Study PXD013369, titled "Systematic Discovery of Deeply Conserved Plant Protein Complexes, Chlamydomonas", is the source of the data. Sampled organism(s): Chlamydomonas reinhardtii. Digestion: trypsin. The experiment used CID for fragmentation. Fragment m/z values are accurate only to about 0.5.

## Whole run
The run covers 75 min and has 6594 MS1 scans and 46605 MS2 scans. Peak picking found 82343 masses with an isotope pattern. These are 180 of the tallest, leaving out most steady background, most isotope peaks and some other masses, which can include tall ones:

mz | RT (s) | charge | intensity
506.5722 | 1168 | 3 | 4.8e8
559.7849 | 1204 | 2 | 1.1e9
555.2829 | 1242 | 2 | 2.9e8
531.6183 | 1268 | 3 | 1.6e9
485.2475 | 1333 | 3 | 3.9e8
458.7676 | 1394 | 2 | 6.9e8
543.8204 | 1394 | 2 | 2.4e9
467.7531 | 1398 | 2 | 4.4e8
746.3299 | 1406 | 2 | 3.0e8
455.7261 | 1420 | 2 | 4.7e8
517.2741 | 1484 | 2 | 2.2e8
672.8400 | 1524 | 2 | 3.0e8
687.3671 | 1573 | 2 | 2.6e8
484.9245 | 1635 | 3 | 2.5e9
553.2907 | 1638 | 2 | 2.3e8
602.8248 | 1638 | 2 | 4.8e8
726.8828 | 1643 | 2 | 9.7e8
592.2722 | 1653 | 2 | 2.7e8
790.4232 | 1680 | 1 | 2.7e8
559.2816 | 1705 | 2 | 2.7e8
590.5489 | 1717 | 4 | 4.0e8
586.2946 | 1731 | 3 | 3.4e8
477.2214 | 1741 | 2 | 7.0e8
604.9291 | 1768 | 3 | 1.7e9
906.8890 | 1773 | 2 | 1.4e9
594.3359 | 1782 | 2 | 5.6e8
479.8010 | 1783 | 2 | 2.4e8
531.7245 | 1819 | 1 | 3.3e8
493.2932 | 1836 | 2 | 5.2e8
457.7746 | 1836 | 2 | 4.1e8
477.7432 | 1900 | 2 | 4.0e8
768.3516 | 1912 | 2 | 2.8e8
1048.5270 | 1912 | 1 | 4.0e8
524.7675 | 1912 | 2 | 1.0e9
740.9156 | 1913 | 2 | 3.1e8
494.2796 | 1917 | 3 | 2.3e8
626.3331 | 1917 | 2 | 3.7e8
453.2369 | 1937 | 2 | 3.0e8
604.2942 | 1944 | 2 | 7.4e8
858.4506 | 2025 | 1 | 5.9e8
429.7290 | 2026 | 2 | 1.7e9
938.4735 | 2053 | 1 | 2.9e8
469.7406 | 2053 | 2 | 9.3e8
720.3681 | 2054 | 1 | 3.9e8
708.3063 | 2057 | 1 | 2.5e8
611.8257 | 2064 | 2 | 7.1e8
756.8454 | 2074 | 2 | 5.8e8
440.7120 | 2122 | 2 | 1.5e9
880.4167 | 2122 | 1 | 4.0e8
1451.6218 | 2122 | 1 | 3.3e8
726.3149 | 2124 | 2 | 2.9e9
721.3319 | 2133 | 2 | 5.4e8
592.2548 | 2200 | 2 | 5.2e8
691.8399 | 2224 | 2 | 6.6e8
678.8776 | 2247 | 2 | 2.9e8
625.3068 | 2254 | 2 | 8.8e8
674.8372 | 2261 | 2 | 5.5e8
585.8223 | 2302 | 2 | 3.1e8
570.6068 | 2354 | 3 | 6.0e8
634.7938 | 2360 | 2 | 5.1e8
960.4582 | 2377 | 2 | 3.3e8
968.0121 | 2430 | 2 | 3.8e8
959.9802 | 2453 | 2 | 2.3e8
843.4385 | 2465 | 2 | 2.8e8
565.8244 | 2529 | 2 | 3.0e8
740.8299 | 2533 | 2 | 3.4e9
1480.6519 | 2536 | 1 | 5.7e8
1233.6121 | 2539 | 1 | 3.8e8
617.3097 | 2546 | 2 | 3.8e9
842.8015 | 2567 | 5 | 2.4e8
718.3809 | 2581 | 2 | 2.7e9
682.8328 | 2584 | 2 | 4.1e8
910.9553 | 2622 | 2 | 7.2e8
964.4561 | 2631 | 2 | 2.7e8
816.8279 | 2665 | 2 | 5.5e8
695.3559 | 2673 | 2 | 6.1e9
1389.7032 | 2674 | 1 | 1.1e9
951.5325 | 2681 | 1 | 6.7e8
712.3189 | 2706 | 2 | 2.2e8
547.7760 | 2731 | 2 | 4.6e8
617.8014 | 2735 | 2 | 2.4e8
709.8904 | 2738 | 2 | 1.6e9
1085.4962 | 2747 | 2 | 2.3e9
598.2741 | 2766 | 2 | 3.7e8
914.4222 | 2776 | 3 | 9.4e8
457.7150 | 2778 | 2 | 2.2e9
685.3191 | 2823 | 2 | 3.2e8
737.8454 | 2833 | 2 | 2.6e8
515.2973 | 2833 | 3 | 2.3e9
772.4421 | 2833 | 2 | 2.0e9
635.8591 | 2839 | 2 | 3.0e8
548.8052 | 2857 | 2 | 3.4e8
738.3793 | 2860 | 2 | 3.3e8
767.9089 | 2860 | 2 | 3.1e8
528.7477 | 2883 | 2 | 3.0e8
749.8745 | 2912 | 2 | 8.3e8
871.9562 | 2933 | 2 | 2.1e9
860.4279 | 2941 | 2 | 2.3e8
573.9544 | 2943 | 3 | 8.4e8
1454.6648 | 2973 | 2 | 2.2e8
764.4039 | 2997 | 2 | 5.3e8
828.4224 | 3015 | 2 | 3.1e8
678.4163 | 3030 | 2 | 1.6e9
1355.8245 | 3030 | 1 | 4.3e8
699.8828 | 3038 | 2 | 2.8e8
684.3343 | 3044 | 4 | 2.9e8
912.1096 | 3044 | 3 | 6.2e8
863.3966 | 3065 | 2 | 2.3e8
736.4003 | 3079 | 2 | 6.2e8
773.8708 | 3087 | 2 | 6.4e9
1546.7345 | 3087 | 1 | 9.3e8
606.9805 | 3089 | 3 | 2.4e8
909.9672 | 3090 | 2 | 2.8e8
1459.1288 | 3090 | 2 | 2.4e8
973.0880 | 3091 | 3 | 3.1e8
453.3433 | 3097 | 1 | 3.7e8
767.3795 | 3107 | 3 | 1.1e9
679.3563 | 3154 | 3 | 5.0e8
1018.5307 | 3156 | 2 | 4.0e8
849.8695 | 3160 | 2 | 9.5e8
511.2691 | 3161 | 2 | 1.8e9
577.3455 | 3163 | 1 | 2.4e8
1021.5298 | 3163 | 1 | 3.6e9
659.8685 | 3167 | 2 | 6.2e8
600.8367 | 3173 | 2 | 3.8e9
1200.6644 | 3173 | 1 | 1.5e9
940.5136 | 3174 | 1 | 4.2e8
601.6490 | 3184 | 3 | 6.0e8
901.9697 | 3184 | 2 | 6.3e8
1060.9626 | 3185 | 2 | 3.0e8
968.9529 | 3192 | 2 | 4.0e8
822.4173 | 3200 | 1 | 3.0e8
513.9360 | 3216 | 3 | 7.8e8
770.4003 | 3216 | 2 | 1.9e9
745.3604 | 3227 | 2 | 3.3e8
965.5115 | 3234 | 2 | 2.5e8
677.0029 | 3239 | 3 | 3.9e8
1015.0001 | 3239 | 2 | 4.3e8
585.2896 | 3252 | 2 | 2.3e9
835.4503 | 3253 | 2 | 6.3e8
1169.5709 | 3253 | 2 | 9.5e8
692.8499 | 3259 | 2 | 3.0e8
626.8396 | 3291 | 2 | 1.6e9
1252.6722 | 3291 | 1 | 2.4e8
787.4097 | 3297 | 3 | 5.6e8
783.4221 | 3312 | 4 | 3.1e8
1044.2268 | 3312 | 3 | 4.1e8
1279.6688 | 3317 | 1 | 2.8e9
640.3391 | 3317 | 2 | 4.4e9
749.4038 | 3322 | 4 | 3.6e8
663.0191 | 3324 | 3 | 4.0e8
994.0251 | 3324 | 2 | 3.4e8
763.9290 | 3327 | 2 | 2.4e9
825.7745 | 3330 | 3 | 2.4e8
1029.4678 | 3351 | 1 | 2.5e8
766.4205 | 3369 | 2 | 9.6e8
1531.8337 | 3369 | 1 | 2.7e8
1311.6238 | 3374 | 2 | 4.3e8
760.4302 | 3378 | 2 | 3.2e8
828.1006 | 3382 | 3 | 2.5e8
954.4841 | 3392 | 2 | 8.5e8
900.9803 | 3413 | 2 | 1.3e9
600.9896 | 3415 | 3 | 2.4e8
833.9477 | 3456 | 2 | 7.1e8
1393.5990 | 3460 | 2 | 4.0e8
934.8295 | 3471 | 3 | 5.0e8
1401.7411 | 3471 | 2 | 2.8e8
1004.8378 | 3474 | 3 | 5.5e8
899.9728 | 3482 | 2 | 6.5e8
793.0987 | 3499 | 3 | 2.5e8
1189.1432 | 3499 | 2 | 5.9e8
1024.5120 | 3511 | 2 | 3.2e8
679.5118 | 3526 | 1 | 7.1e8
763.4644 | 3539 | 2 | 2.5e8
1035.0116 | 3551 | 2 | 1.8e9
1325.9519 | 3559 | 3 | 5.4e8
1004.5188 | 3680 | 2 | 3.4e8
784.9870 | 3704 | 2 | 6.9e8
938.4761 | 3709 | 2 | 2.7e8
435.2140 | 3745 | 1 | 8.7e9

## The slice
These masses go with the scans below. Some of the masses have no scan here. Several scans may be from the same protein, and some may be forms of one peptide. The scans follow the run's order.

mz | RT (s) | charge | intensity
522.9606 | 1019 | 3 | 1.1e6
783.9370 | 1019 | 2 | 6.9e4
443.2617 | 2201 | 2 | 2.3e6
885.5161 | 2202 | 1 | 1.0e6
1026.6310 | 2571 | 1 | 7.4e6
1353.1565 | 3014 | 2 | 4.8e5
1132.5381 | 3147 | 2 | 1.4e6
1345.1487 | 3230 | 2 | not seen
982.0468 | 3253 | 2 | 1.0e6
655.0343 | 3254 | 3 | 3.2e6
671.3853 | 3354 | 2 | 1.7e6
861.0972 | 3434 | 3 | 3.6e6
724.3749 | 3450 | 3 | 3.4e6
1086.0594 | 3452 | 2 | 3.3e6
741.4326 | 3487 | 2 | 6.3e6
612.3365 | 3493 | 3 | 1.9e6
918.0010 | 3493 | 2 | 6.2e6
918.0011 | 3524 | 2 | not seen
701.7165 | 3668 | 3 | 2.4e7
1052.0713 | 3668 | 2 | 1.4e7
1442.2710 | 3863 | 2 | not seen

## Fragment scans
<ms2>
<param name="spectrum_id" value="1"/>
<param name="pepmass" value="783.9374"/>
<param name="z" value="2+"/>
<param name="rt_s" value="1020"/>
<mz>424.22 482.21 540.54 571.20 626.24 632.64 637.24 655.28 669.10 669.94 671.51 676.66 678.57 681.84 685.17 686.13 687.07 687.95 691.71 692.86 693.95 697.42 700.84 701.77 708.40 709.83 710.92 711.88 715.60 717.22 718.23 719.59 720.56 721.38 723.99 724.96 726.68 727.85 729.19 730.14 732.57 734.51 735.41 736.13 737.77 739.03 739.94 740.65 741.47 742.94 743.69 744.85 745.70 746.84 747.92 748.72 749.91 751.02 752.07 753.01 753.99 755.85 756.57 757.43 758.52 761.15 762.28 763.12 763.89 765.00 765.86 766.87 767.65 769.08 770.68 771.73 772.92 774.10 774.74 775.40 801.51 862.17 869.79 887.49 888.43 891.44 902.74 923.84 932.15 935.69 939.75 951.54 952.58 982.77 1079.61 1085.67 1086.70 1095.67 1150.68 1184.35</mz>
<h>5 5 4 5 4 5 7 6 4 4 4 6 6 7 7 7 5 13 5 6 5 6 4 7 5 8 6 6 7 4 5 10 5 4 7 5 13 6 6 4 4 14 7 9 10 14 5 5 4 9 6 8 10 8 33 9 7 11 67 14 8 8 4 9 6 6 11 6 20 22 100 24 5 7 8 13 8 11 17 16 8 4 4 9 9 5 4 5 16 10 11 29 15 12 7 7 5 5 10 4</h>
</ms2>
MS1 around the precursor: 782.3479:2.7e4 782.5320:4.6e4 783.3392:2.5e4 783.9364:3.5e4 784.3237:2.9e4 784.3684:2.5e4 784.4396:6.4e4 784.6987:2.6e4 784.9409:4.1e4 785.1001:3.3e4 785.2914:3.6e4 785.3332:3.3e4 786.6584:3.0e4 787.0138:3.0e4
ID: GM[Oxidation]VIAKPGTITPHTK, confident, 99%
Ion assignments:
- y4, 482.21
- y9, 951.54
- y10, 1079.61
- y11, 1150.68
- b11, 1085.67
- prec-18^2, 774.74
- y9 isotope, 952.58
- b11 isotope, 1086.70

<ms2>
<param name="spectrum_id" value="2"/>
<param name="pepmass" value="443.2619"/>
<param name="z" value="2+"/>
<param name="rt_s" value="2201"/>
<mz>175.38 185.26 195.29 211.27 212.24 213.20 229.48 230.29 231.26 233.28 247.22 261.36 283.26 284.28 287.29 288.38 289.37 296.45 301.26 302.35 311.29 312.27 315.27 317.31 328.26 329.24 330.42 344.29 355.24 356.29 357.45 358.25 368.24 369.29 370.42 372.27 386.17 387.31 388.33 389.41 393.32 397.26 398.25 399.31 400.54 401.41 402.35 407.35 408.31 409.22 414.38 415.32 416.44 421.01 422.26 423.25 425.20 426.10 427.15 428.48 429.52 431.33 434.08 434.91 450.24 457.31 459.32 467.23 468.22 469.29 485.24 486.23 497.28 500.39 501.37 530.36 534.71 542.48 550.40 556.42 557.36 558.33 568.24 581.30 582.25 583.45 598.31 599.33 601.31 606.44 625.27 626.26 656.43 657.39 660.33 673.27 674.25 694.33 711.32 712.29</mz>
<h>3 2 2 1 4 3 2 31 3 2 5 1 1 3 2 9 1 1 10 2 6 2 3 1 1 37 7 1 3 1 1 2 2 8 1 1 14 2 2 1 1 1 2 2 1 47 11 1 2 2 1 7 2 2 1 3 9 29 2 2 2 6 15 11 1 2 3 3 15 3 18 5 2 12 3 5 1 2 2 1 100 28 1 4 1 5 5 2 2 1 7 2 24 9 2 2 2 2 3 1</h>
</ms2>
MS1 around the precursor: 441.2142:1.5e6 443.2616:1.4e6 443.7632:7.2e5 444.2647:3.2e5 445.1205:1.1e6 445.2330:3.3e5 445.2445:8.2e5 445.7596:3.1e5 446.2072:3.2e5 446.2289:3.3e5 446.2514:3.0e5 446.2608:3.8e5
ID: DNVGVLLR, confident, 99%
Ion assignments:
- y2, 288.38
- y3, 401.41
- y4, 500.39
- y5, 557.36
- y6, 656.43
- b2, 230.29
- b3, 329.24
- b4, 386.17
- b5, 485.24
- b6, 598.31
- b5-18, 467.23
- b5-17, 468.22
- b6-17, 581.30
- b7-17, 694.33
- a3, 301.26
- prec-18^2, 434.08
- b4 isotope, 387.31
- y3 isotope, 402.35
- b5-17 isotope, 469.29
- b5 isotope, 486.23
- y4 isotope, 501.37
- y5 isotope, 558.33
- b6-17 isotope, 582.25
- b6 isotope, 599.33
- y6 isotope, 657.39

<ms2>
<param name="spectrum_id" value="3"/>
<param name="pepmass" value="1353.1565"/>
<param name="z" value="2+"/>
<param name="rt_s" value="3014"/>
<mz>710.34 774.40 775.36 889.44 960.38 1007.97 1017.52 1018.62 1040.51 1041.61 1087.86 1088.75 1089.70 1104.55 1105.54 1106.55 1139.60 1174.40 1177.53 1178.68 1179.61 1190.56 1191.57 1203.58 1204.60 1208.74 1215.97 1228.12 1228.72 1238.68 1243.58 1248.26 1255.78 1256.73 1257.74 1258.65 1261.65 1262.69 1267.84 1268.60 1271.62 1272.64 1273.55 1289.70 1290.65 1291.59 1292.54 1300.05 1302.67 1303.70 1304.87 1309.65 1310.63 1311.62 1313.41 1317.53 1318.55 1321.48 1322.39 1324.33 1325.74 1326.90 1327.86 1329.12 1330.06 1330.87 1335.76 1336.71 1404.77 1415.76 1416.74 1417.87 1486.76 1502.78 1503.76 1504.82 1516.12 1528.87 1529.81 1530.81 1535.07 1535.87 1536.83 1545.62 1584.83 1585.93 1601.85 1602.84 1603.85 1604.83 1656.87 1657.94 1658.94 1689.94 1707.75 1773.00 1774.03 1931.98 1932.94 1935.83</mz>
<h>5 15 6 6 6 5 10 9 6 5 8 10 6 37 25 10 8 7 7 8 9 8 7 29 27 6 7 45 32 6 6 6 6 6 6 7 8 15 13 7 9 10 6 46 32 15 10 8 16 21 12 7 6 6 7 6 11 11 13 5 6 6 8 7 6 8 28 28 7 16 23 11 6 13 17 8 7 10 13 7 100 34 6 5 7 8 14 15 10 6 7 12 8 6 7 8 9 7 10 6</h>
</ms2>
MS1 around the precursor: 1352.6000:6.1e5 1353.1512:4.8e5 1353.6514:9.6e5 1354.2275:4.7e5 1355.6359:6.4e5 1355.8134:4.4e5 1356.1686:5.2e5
ID: NMITGAAQM[Oxidation]DGAILVVSGADGPM[Oxidation]PQTK, leaning, 75% / NM[Oxidation]ITGAAQMDGAILVVSGADGPM[Oxidation]PQTK, doubtful, 15%
The peaks do not settle the modification site.
Ion assignments for the first candidate:
- y7, 774.40
- y8, 889.44
- y10, 1017.52
- y11, 1104.55
- y12, 1203.58
- y13, 1302.67
- y14, 1415.76
- y15, 1528.87
- y17, 1656.87
- b12, 1177.53
- b15, 1502.78
- b16, 1601.85
- b20, 1931.98
- b13-18, 1272.64
- b16-17, 1584.83
- y7 isotope, 775.36
- y11 isotope, 1105.54
- y12 isotope, 1204.60
- b16-17 isotope, 1585.93
- b16 isotope, 1602.84
- b20 isotope, 1932.94

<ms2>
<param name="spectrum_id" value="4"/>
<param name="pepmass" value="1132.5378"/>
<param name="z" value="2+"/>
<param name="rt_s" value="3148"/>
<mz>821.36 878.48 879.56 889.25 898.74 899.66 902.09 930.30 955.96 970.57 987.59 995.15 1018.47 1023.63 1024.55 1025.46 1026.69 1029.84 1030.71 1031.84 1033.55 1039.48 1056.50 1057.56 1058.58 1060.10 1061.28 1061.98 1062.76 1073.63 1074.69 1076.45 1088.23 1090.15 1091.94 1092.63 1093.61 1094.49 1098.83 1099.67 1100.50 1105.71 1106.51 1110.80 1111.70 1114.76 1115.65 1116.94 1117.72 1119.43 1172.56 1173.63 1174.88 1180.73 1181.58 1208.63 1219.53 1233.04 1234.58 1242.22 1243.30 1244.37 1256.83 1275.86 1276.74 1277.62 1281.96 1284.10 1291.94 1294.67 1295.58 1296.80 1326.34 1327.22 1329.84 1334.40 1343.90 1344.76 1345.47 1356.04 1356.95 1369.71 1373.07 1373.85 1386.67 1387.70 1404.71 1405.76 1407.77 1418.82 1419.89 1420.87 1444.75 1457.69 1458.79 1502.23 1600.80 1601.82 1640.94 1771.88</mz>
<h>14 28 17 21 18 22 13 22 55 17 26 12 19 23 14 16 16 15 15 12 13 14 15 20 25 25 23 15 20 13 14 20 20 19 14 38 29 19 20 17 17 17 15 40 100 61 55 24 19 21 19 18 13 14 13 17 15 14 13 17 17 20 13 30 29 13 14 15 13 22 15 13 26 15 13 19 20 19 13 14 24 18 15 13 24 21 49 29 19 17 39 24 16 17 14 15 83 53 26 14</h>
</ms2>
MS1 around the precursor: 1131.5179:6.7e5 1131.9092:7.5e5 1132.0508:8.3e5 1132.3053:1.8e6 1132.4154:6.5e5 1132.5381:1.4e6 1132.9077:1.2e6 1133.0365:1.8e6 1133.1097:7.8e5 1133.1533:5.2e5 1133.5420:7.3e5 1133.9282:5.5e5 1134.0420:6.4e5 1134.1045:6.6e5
ID: HGQAVSNYLSDTLGPDEWFK, fairly confident, 90%
Ion assignments:
- y6, 821.36
- y7, 878.48
- y9, 1092.63
- y11, 1294.67
- y12, 1407.77
- y15, 1771.88
- b9, 970.57
- b10, 1057.56
- b11, 1172.56
- b13, 1386.67
- b10-18, 1039.48
- b13-17, 1369.71
- y7 isotope, 879.56
- y9 isotope, 1093.61
- y11 isotope, 1295.58
- b13 isotope, 1387.70

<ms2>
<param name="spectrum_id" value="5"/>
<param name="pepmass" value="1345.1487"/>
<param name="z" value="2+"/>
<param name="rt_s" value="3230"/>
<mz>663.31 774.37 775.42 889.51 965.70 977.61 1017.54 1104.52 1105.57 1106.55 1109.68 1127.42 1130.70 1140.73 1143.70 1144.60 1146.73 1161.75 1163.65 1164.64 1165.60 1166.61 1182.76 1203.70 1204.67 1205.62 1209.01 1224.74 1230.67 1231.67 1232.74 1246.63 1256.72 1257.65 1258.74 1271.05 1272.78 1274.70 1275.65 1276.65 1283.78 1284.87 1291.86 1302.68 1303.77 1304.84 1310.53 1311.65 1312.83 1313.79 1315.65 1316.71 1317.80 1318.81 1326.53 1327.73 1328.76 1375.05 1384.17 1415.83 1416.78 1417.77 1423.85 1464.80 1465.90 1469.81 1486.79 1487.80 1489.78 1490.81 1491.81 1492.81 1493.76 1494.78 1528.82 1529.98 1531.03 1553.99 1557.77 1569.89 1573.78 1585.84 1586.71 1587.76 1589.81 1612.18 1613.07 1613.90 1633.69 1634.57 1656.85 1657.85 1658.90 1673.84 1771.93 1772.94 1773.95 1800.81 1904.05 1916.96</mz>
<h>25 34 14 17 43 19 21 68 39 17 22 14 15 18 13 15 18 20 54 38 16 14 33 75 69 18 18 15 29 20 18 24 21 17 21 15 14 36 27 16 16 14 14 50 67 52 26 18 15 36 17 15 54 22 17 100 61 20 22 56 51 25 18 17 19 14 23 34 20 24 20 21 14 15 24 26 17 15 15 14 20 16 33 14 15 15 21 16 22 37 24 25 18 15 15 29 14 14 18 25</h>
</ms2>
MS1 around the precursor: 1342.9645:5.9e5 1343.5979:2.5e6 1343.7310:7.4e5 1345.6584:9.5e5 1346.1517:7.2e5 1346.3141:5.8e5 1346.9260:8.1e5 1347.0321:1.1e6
ID: NMITGAAQMDGAILVVSGADGPM[Oxidation]PQTK, fairly confident, 90%
Ion assignments:
- y7, 774.37
- y8, 889.51
- y10, 1017.54
- y11, 1104.52
- y12, 1203.70
- y13, 1302.68
- y14, 1415.83
- y15, 1528.82
- y17, 1656.85
- y18, 1771.93
- b13, 1274.70
- b15, 1486.79
- b16, 1585.84
- b12-17, 1144.60
- b13-18, 1256.72
- b15-17, 1469.81
- y7 isotope, 775.42
- y11 isotope, 1105.57
- y12 isotope, 1204.67
- b13 isotope, 1275.65
- y14 isotope, 1416.78
- y15 isotope, 1529.98
- y17 isotope, 1657.85

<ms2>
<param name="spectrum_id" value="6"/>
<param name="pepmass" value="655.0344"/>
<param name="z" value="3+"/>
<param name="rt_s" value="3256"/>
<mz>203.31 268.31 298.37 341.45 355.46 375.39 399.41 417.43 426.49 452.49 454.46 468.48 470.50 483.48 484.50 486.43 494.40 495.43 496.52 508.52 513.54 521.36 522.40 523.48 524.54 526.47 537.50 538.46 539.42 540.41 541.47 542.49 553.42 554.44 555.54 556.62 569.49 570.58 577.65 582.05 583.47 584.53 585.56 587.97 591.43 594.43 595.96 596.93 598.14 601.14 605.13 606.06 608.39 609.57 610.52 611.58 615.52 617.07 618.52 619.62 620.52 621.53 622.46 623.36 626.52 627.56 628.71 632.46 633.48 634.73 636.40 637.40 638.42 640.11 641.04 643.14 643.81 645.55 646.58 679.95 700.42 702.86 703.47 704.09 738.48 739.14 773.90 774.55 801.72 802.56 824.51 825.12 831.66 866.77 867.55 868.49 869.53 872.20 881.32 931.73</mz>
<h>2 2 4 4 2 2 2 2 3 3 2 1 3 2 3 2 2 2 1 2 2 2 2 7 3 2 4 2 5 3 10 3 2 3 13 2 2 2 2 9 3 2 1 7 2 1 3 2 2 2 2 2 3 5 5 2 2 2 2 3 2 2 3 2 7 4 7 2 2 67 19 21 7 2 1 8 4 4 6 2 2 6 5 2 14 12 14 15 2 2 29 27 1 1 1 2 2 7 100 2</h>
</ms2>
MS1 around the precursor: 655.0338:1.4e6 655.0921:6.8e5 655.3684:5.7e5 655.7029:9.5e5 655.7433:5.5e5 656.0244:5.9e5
ID: TTLTAAITMTLAAAGGSVGKK, confident, 99%
Ion assignments:
- y7, 632.46
- y8, 703.47
- y9, 774.55
- y14^2, 646.58
- y16^2, 738.48
- y17^2, 773.90
- y18^2, 824.51
- y19^2, 881.32
- y14-18^2, 637.40
- b6-18, 541.47
- b6-18 isotope, 542.49

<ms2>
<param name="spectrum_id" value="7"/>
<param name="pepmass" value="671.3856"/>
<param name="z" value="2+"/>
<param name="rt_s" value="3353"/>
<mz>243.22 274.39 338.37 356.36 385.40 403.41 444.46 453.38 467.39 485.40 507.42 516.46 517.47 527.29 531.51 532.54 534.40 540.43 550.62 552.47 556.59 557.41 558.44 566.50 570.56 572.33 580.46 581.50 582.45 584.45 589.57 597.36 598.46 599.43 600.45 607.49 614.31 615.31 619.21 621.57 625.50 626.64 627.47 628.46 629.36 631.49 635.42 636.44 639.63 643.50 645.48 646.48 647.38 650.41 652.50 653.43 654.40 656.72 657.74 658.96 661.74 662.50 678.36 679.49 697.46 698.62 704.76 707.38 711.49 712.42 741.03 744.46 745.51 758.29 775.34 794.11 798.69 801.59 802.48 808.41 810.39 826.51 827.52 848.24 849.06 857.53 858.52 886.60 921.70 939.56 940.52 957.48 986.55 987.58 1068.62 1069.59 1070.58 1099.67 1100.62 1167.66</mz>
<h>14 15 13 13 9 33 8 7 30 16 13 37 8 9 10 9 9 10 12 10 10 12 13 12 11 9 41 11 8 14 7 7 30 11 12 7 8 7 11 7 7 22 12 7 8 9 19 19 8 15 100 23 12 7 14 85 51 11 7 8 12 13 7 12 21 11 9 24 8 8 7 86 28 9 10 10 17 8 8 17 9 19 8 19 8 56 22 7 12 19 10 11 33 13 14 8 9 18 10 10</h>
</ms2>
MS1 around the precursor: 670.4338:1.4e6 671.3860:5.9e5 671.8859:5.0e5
ID: ELLELVELEVR, confident, 99%
Ion assignments:
- y3, 403.41
- y4, 516.46
- y5, 645.48
- y6, 744.46
- y7, 857.53
- y8, 986.55
- y9, 1099.67
- y9^2, 550.62
- b2, 243.22
- b3, 356.36
- b4, 485.40
- b5, 598.46
- b6, 697.46
- b7, 826.51
- b8, 939.56
- b9, 1068.62
- b10, 1167.66
- b4-18, 467.39
- b5-18, 580.46
- b6-18, 679.49
- prec-18^2, 662.50
- y4 isotope, 517.47
- b5-18 isotope, 581.50
- b5 isotope, 599.43
- y5 isotope, 646.48
- b6 isotope, 698.62
- y6 isotope, 745.51
- b7 isotope, 827.52
- y7 isotope, 858.52
- b8 isotope, 940.52
- y8 isotope, 987.58
- b9 isotope, 1069.59
- y9 isotope, 1100.62

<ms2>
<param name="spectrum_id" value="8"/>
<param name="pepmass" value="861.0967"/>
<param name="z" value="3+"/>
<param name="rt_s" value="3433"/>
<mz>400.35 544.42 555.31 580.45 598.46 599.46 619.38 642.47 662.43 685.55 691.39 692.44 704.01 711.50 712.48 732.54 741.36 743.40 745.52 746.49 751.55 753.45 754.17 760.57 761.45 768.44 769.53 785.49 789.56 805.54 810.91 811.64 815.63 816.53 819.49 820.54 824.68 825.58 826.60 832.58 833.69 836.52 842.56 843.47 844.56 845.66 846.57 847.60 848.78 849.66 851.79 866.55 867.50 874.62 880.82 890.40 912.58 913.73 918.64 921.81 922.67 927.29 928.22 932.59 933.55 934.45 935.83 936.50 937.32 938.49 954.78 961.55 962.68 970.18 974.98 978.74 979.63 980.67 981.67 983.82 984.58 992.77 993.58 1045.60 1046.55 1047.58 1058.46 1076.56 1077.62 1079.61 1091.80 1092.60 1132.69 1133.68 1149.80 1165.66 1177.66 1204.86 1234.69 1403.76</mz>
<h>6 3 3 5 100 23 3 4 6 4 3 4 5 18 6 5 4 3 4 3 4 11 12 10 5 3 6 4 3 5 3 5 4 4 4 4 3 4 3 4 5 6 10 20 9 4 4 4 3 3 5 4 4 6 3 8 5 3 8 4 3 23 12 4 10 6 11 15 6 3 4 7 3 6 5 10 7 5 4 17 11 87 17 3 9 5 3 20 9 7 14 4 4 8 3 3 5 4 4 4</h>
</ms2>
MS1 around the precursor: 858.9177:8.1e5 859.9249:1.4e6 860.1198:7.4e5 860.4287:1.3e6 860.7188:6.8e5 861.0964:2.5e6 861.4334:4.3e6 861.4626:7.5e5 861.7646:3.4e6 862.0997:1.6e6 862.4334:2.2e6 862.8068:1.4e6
ID: WVDKIYQLMDNVDSYIPTPQR, confident, 99%
Ion assignments:
- y3, 400.35
- y5, 598.46
- y6, 711.50
- y7, 874.62
- y8, 961.55
- y9, 1076.56
- y13^2, 768.44
- b5, 642.47
- b6, 805.54
- b7, 933.55
- b8, 1046.55
- b9, 1177.66
- b12^2, 753.45
- b13^2, 810.91
- b15^2, 935.83
- b16^2, 992.77
- b18^2, 1091.80
- b16-18^2, 983.82
- y5 isotope, 599.46
- y6 isotope, 712.48
- b7 isotope, 934.45
- y8 isotope, 962.68
- b8 isotope, 1047.58
- y9 isotope, 1077.62

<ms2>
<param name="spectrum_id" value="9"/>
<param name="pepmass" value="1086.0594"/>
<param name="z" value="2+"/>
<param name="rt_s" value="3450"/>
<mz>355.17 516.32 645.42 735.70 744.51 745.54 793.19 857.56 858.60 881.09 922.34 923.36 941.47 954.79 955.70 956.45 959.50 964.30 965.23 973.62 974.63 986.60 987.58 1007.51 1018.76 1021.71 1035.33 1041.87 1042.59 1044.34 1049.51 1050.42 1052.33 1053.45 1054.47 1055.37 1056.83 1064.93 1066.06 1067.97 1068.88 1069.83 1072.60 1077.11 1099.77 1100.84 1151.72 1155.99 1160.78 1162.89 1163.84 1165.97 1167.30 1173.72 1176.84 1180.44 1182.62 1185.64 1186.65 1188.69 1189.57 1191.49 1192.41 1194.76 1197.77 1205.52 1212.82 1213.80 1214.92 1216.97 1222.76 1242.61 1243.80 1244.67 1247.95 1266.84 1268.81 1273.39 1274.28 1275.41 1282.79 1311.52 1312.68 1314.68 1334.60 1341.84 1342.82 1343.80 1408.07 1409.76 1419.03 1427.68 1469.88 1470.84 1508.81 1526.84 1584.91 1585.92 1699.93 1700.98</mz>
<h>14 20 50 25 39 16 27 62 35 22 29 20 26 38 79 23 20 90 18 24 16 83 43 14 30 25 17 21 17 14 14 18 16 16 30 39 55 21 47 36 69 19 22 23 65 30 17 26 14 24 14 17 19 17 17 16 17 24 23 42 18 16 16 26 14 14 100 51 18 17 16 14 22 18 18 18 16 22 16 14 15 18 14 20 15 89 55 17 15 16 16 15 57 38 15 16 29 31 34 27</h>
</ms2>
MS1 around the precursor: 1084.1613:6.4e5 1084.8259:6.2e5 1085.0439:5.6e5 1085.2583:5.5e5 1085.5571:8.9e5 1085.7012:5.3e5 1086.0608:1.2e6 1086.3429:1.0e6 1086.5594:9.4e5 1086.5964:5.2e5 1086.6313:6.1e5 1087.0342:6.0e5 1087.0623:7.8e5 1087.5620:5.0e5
Against scan 7, this peptide measures about 829.35 Da heavier. Shared peaks include scan 7's y4, y5, y6, y7, y8 and y9. Shifted by that mass: that scan's b2 to 1072.60 (b9 here), b3 to 1185.64 (b10 here), b4 to 1314.68 (b11 here), b5 to 1427.68 (b12 here), b6 to 1526.84 (b13 here).
ID: EDQVDDKELLELVELEVR, confident, 99%
Ion assignments:
- y4, 516.32
- y5, 645.42
- y6, 744.51
- y7, 857.56
- y8, 986.60
- y9, 1099.77
- y10, 1212.82
- y11, 1341.84
- y12, 1469.88
- y12^2, 735.70
- y13, 1584.91
- y13^2, 793.19
- y14, 1699.93
- y16^2, 964.30
- y17^2, 1021.71
- b8, 959.50
- b9, 1072.60
- b10, 1185.64
- b11, 1314.68
- b12, 1427.68
- b13, 1526.84
- y10-18, 1194.76
- b3-18, 355.17
- b8-18, 941.47
- b9-18, 1054.47
- b12-18, 1409.76
- b13-18, 1508.81
- prec-18^2, 1077.11
- y6 isotope, 745.54
- y7 isotope, 858.60
- y8 isotope, 987.58
- y9 isotope, 1100.84
- y10 isotope, 1213.80
- y11 isotope, 1342.82
- y12 isotope, 1470.84
- y13 isotope, 1585.92
- y14 isotope, 1700.98

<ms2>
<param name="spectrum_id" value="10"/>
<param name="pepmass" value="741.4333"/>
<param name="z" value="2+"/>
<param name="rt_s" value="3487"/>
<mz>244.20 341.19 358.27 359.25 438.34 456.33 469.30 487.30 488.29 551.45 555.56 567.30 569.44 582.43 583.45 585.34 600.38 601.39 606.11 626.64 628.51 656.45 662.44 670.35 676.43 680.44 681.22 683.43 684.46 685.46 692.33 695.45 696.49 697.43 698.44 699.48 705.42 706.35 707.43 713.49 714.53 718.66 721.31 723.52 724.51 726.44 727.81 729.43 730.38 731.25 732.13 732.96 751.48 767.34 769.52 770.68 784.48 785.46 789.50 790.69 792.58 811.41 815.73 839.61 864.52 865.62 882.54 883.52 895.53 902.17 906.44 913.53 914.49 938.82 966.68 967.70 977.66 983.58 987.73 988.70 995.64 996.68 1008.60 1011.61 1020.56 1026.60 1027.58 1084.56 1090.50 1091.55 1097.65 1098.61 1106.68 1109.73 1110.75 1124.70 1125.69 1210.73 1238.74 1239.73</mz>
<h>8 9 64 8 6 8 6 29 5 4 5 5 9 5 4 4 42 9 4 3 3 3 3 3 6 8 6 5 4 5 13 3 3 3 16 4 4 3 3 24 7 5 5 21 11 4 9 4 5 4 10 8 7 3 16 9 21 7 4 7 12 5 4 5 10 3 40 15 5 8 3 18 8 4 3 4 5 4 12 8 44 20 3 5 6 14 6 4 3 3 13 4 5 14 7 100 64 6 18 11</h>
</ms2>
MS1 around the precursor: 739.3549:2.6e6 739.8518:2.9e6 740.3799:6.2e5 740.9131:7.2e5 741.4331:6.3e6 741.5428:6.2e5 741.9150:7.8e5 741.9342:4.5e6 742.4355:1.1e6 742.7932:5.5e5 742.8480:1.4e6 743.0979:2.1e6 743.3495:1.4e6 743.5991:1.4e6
ID: SALLALEALIENPK, confident, 99%
Ion assignments:
- y3, 358.27
- y4, 487.30
- y5, 600.38
- y6, 713.49
- y7, 784.48
- y8, 913.53
- y9, 1026.60
- y10, 1097.65
- b5, 456.33
- b6, 569.44
- b7, 698.44
- b8, 769.52
- b9, 882.54
- b10, 995.64
- b11, 1124.70
- b12, 1238.74
- y3-17, 341.19
- y4-18, 469.30
- y5-18, 582.43
- y6-18, 695.45
- y6-17, 696.49
- y8-18, 895.53
- y9-18, 1008.60
- b5-18, 438.34
- b6-18, 551.45
- b7-18, 680.44
- b8-18, 751.48
- b9-18, 864.52
- b10-18, 977.66
- b11-18, 1106.68
- a10, 967.70
- y3 isotope, 359.25
- y4 isotope, 488.29
- y5 isotope, 601.39
- b7 isotope, 699.48
- y6 isotope, 714.53
- b8 isotope, 770.68
- y7 isotope, 785.46
- b9-18 isotope, 865.62
- b9 isotope, 883.52
- y8 isotope, 914.49
- b10 isotope, 996.68
- y9 isotope, 1027.58
- y10 isotope, 1098.61
- b11 isotope, 1125.69
- b12 isotope, 1239.73

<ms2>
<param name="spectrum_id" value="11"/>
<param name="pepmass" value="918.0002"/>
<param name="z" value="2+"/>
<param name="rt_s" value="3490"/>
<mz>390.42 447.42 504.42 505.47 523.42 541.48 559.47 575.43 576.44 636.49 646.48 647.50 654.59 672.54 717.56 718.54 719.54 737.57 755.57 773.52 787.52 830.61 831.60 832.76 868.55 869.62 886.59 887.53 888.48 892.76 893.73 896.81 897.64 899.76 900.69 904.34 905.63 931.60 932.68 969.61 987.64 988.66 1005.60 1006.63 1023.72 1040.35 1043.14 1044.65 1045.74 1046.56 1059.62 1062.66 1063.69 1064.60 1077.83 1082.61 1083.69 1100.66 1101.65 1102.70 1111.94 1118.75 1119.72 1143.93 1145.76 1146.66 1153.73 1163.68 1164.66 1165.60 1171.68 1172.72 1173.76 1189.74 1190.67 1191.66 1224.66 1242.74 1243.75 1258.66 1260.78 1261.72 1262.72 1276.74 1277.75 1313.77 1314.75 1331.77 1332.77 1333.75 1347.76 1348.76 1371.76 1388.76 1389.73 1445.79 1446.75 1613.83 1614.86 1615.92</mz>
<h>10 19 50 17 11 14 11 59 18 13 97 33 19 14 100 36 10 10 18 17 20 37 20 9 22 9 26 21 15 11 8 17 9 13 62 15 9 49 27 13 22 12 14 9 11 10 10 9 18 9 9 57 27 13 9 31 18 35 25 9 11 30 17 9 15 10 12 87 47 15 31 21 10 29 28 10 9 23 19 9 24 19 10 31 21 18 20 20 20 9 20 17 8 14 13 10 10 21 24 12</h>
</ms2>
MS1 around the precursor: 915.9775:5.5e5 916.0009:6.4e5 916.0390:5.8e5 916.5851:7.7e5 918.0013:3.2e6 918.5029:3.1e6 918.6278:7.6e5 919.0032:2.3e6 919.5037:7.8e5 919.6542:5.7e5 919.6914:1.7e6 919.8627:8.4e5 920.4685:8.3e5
Against scan 6, the neutral mass is about 128.10 Da lighter. Moved by the same mass: that scan's y7 to 504.42 (y6 here), y8 to 575.43 (y7 here), y9 to 646.48 (y8 here).
ID: TTLTAAITMTLAAAGGSVGK, confident, 99%
Ion assignments:
- y4, 390.42
- y5, 447.42
- y6, 504.42
- y7, 575.43
- y8, 646.48
- y9, 717.56
- y10, 830.61
- y11, 931.60
- y12, 1062.66
- y13, 1163.68
- y14, 1276.74
- y15, 1347.76
- b6, 559.47
- b7, 672.54
- b8, 773.52
- b10, 1005.60
- b11, 1118.75
- b12, 1189.74
- b13, 1260.78
- b14, 1331.77
- b15, 1388.76
- b16, 1445.79
- y12-18, 1044.65
- b6-18, 541.48
- b8-18, 755.57
- b9-18, 886.59
- b10-18, 987.64
- b11-18, 1100.66
- b12-18, 1171.68
- b13-18, 1242.74
- b14-18, 1313.77
- y6 isotope, 505.47
- y7 isotope, 576.44
- y8 isotope, 647.50
- y9 isotope, 718.54
- y10 isotope, 831.60
- y11 isotope, 932.68
- b10-18 isotope, 988.66
- b10 isotope, 1006.63
- y12 isotope, 1063.69
- b11-18 isotope, 1101.65
- b11 isotope, 1119.72
- y13 isotope, 1164.66
- b12-18 isotope, 1172.72
- b13-18 isotope, 1243.75
- b13 isotope, 1261.72
- y14 isotope, 1277.75
- b14 isotope, 1332.77
- y15 isotope, 1348.76
- b15 isotope, 1389.73
- b16 isotope, 1446.75

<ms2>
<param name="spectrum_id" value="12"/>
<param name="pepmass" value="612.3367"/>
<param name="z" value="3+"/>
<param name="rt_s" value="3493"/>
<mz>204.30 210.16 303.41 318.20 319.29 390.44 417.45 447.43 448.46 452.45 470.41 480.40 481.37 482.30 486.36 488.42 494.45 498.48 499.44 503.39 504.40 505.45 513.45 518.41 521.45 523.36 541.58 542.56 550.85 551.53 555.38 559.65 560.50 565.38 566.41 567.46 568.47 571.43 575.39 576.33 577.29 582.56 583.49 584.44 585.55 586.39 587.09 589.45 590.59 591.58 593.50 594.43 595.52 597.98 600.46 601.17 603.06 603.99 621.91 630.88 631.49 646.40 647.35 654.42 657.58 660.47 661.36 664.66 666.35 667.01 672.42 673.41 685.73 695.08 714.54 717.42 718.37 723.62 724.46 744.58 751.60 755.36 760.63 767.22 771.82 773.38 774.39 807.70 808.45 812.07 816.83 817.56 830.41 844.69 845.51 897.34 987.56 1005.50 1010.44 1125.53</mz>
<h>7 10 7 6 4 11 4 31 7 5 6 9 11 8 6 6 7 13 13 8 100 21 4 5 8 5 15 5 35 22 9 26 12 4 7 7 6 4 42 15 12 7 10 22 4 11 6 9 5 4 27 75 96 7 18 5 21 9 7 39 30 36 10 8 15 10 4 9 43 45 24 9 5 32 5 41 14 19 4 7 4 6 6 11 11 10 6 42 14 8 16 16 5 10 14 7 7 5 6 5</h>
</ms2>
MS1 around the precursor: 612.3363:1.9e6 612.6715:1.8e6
The same neutral mass as scan 11, in a different charge state and at about the same time. The peaks in common include that scan's b8, b10, y4, y5, y6, y7, y8 and y9.
ID: TTLTAAITMTLAAAGGSVGK, confident, 99%
Ion assignments:
- y2, 204.30
- y3, 303.41
- y4, 390.44
- y5, 447.43
- y6, 504.40
- y7, 575.39
- y8, 646.40
- y9, 717.42
- y13^2, 582.56
- y17^2, 760.63
- b4, 417.45
- b5, 488.42
- b7, 672.42
- b8, 773.38
- b10, 1005.50
- b10^2, 503.39
- b12^2, 595.52
- b13^2, 630.88
- b14^2, 666.35
- b15^2, 695.08
- b16^2, 723.62
- b17^2, 767.22
- y6-18, 486.36
- b5-18, 470.41
- b7-18, 654.42
- b10-18, 987.56
- b11-18^2, 550.85
- b12-18^2, 586.39
- b13-18^2, 621.91
- b14-18^2, 657.58
- b18-18^2, 807.70
- b18^2 or y18^2, 816.83
- y5 isotope, 448.46
- y6 isotope, 505.45
- y7 isotope, 576.33
- y8 isotope, 647.35
- b7 isotope, 673.41
- y9 isotope, 718.37
- b8 isotope, 774.39

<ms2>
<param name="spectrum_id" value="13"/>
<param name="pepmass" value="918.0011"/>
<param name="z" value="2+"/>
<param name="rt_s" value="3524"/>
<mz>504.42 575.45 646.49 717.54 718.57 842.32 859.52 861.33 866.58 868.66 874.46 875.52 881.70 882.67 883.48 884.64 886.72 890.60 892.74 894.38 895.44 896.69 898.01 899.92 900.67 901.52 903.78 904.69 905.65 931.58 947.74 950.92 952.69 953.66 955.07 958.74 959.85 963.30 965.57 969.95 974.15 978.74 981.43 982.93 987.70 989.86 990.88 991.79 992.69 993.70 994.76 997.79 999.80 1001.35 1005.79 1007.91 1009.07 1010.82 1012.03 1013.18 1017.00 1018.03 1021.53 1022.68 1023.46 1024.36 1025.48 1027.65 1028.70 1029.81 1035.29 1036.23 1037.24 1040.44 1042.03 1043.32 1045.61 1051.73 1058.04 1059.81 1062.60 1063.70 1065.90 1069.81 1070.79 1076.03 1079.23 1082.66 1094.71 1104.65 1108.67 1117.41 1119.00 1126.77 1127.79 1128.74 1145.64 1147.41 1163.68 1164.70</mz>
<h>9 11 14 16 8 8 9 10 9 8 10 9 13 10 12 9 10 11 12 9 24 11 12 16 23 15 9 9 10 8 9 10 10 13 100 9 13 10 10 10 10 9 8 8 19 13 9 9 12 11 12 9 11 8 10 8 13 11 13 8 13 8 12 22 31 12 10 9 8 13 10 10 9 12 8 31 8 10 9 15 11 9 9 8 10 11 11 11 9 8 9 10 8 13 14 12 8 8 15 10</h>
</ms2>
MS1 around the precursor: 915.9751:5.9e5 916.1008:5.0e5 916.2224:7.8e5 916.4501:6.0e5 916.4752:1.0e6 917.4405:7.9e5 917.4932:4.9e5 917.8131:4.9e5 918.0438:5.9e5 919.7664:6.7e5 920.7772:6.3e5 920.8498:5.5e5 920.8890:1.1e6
The same neutral mass as scan 12, at another charge. The peaks in common include scan 12's y6, y7, y8 and y9.
ID: TTLTAAITMTLAAAGGSVGK, fairly confident, 90%
Ion assignments:
- y6, 504.42
- y7, 575.45
- y8, 646.49
- y9, 717.54
- y11, 931.58
- y12, 1062.60
- y13, 1163.68
- y12-17, 1045.61
- y9 isotope, 718.57
- y12 isotope, 1063.70
- y13 isotope, 1164.70

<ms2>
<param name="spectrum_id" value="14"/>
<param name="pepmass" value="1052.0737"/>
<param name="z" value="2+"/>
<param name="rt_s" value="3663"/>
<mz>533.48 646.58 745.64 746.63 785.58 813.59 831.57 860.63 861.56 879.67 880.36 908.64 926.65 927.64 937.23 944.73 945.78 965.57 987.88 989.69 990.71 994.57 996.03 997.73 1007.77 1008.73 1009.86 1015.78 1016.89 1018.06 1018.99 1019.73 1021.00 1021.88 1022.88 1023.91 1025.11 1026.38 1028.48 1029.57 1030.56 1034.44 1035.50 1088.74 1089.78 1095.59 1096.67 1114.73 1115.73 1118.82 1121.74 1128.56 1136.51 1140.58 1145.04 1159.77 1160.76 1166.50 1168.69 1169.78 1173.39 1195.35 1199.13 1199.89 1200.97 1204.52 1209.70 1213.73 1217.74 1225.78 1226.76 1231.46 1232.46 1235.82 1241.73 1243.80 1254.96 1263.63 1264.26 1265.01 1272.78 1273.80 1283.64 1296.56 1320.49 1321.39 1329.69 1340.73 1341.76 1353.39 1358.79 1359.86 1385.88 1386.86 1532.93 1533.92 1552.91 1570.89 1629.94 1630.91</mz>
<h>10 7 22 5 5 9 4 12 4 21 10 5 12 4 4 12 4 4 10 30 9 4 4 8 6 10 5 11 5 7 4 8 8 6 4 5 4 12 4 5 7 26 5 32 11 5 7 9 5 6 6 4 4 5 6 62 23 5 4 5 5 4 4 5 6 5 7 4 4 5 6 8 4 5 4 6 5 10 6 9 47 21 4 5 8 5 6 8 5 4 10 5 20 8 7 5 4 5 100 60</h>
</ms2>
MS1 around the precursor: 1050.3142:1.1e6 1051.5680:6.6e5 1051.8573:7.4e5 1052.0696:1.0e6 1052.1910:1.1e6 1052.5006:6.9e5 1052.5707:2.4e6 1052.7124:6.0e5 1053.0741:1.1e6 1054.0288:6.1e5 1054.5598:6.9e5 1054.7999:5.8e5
ID: ETDKPFLLAVEDVLSITGR, confident, 99%
Ion assignments:
- y5, 533.48
- y6, 646.58
- y7, 745.64
- y8, 860.63
- y9, 989.69
- y10, 1088.74
- y11, 1159.77
- y12, 1272.78
- y13, 1385.88
- y14, 1532.93
- y15, 1629.94
- y16^2, 879.67
- y18^2, 987.88
- b7, 831.57
- b8, 944.73
- b9, 1015.78
- b10, 1114.73
- b11, 1243.80
- b12, 1358.79
- b14, 1570.89
- b7-18, 813.59
- b8-18, 926.65
- b9-18, 997.73
- b10-18, 1096.67
- b11-18, 1225.78
- b11-17, 1226.76
- b12-18, 1340.73
- b14-18, 1552.91
- y7 isotope, 746.63
- y8 isotope, 861.56
- b8 isotope, 945.78
- y9 isotope, 990.71
- b9 isotope, 1016.89
- y10 isotope, 1089.78
- b10 isotope, 1115.73
- y11 isotope, 1160.76
- y12 isotope, 1273.80
- b12 isotope, 1359.86
- y13 isotope, 1386.86
- y14 isotope, 1533.92
- y15 isotope, 1630.91

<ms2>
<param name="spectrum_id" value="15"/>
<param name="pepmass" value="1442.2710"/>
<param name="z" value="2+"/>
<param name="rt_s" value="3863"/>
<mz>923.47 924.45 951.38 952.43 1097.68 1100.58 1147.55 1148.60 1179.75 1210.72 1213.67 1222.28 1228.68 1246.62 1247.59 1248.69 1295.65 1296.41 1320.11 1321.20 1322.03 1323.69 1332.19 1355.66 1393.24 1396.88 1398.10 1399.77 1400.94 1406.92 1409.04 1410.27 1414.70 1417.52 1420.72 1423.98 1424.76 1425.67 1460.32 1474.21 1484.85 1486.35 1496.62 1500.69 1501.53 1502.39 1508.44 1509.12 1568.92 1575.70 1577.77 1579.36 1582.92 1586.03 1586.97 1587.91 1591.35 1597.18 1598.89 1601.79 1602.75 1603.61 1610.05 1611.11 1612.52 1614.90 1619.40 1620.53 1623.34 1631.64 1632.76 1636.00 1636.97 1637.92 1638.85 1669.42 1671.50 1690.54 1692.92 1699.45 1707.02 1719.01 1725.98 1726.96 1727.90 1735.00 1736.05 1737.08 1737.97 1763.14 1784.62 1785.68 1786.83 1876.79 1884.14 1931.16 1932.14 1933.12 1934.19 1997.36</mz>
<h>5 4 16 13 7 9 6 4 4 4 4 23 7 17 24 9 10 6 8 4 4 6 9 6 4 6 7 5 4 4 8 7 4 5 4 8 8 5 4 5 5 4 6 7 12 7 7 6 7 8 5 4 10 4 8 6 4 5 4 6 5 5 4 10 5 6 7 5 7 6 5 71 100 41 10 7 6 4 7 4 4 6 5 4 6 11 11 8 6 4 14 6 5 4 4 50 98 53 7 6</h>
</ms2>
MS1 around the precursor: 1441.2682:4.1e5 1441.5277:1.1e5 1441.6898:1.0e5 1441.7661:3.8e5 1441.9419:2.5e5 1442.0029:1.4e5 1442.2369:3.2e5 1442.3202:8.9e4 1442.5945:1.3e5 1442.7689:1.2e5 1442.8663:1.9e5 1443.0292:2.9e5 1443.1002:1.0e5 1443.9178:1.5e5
ID: not identified

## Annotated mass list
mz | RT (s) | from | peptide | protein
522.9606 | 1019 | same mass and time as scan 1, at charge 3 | GM[Oxidation]VIAKPGTITPHTK | tufA
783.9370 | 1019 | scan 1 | GM[Oxidation]VIAKPGTITPHTK | tufA
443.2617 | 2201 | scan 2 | DNVGVLLR | tufA
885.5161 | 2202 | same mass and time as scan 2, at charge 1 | DNVGVLLR | tufA
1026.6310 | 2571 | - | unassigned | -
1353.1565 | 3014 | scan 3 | NMITGAAQM[Oxidation]DGAILVVSGADGPM[Oxidation]PQTK (site uncertain) | tufA
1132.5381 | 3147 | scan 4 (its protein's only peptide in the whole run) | HGQAVSNYLSDTLGPDEWFK | Phosphoglycerate mutase (A0A2K3DQE1) (rests on one peptide)
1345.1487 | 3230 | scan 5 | NMITGAAQMDGAILVVSGADGPM[Oxidation]PQTK | tufA
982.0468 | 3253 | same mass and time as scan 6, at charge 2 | TTLTAAITMTLAAAGGSVGKK | tufA
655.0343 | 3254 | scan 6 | TTLTAAITMTLAAAGGSVGKK | tufA
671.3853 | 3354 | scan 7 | ELLELVELEVR | tufA
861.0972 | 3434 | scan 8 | WVDKIYQLMDNVDSYIPTPQR | tufA
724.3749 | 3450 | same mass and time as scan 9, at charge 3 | EDQVDDKELLELVELEVR | tufA
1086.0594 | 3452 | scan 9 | EDQVDDKELLELVELEVR | tufA
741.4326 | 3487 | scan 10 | SALLALEALIENPK | tufA
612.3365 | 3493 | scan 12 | TTLTAAITMTLAAAGGSVGK | tufA
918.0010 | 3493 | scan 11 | TTLTAAITMTLAAAGGSVGK | tufA
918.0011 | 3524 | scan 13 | TTLTAAITMTLAAAGGSVGK | tufA
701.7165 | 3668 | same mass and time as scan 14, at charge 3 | ETDKPFLLAVEDVLSITGR | tufA
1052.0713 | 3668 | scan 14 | ETDKPFLLAVEDVLSITGR | tufA
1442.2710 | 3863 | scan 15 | unassigned | -

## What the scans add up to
- Scans 1, 2, 3, 5, 6, 7, 8, 9, 10, 11, 12, 13 and 14: 10 peptides of Elongation factor Tu, chloroplastic (tufA, P17746). These scans cover residues 26-46, 91-117, 138-155, 174-187, 195-234, 283-290 and 300-314 of its 418 residues.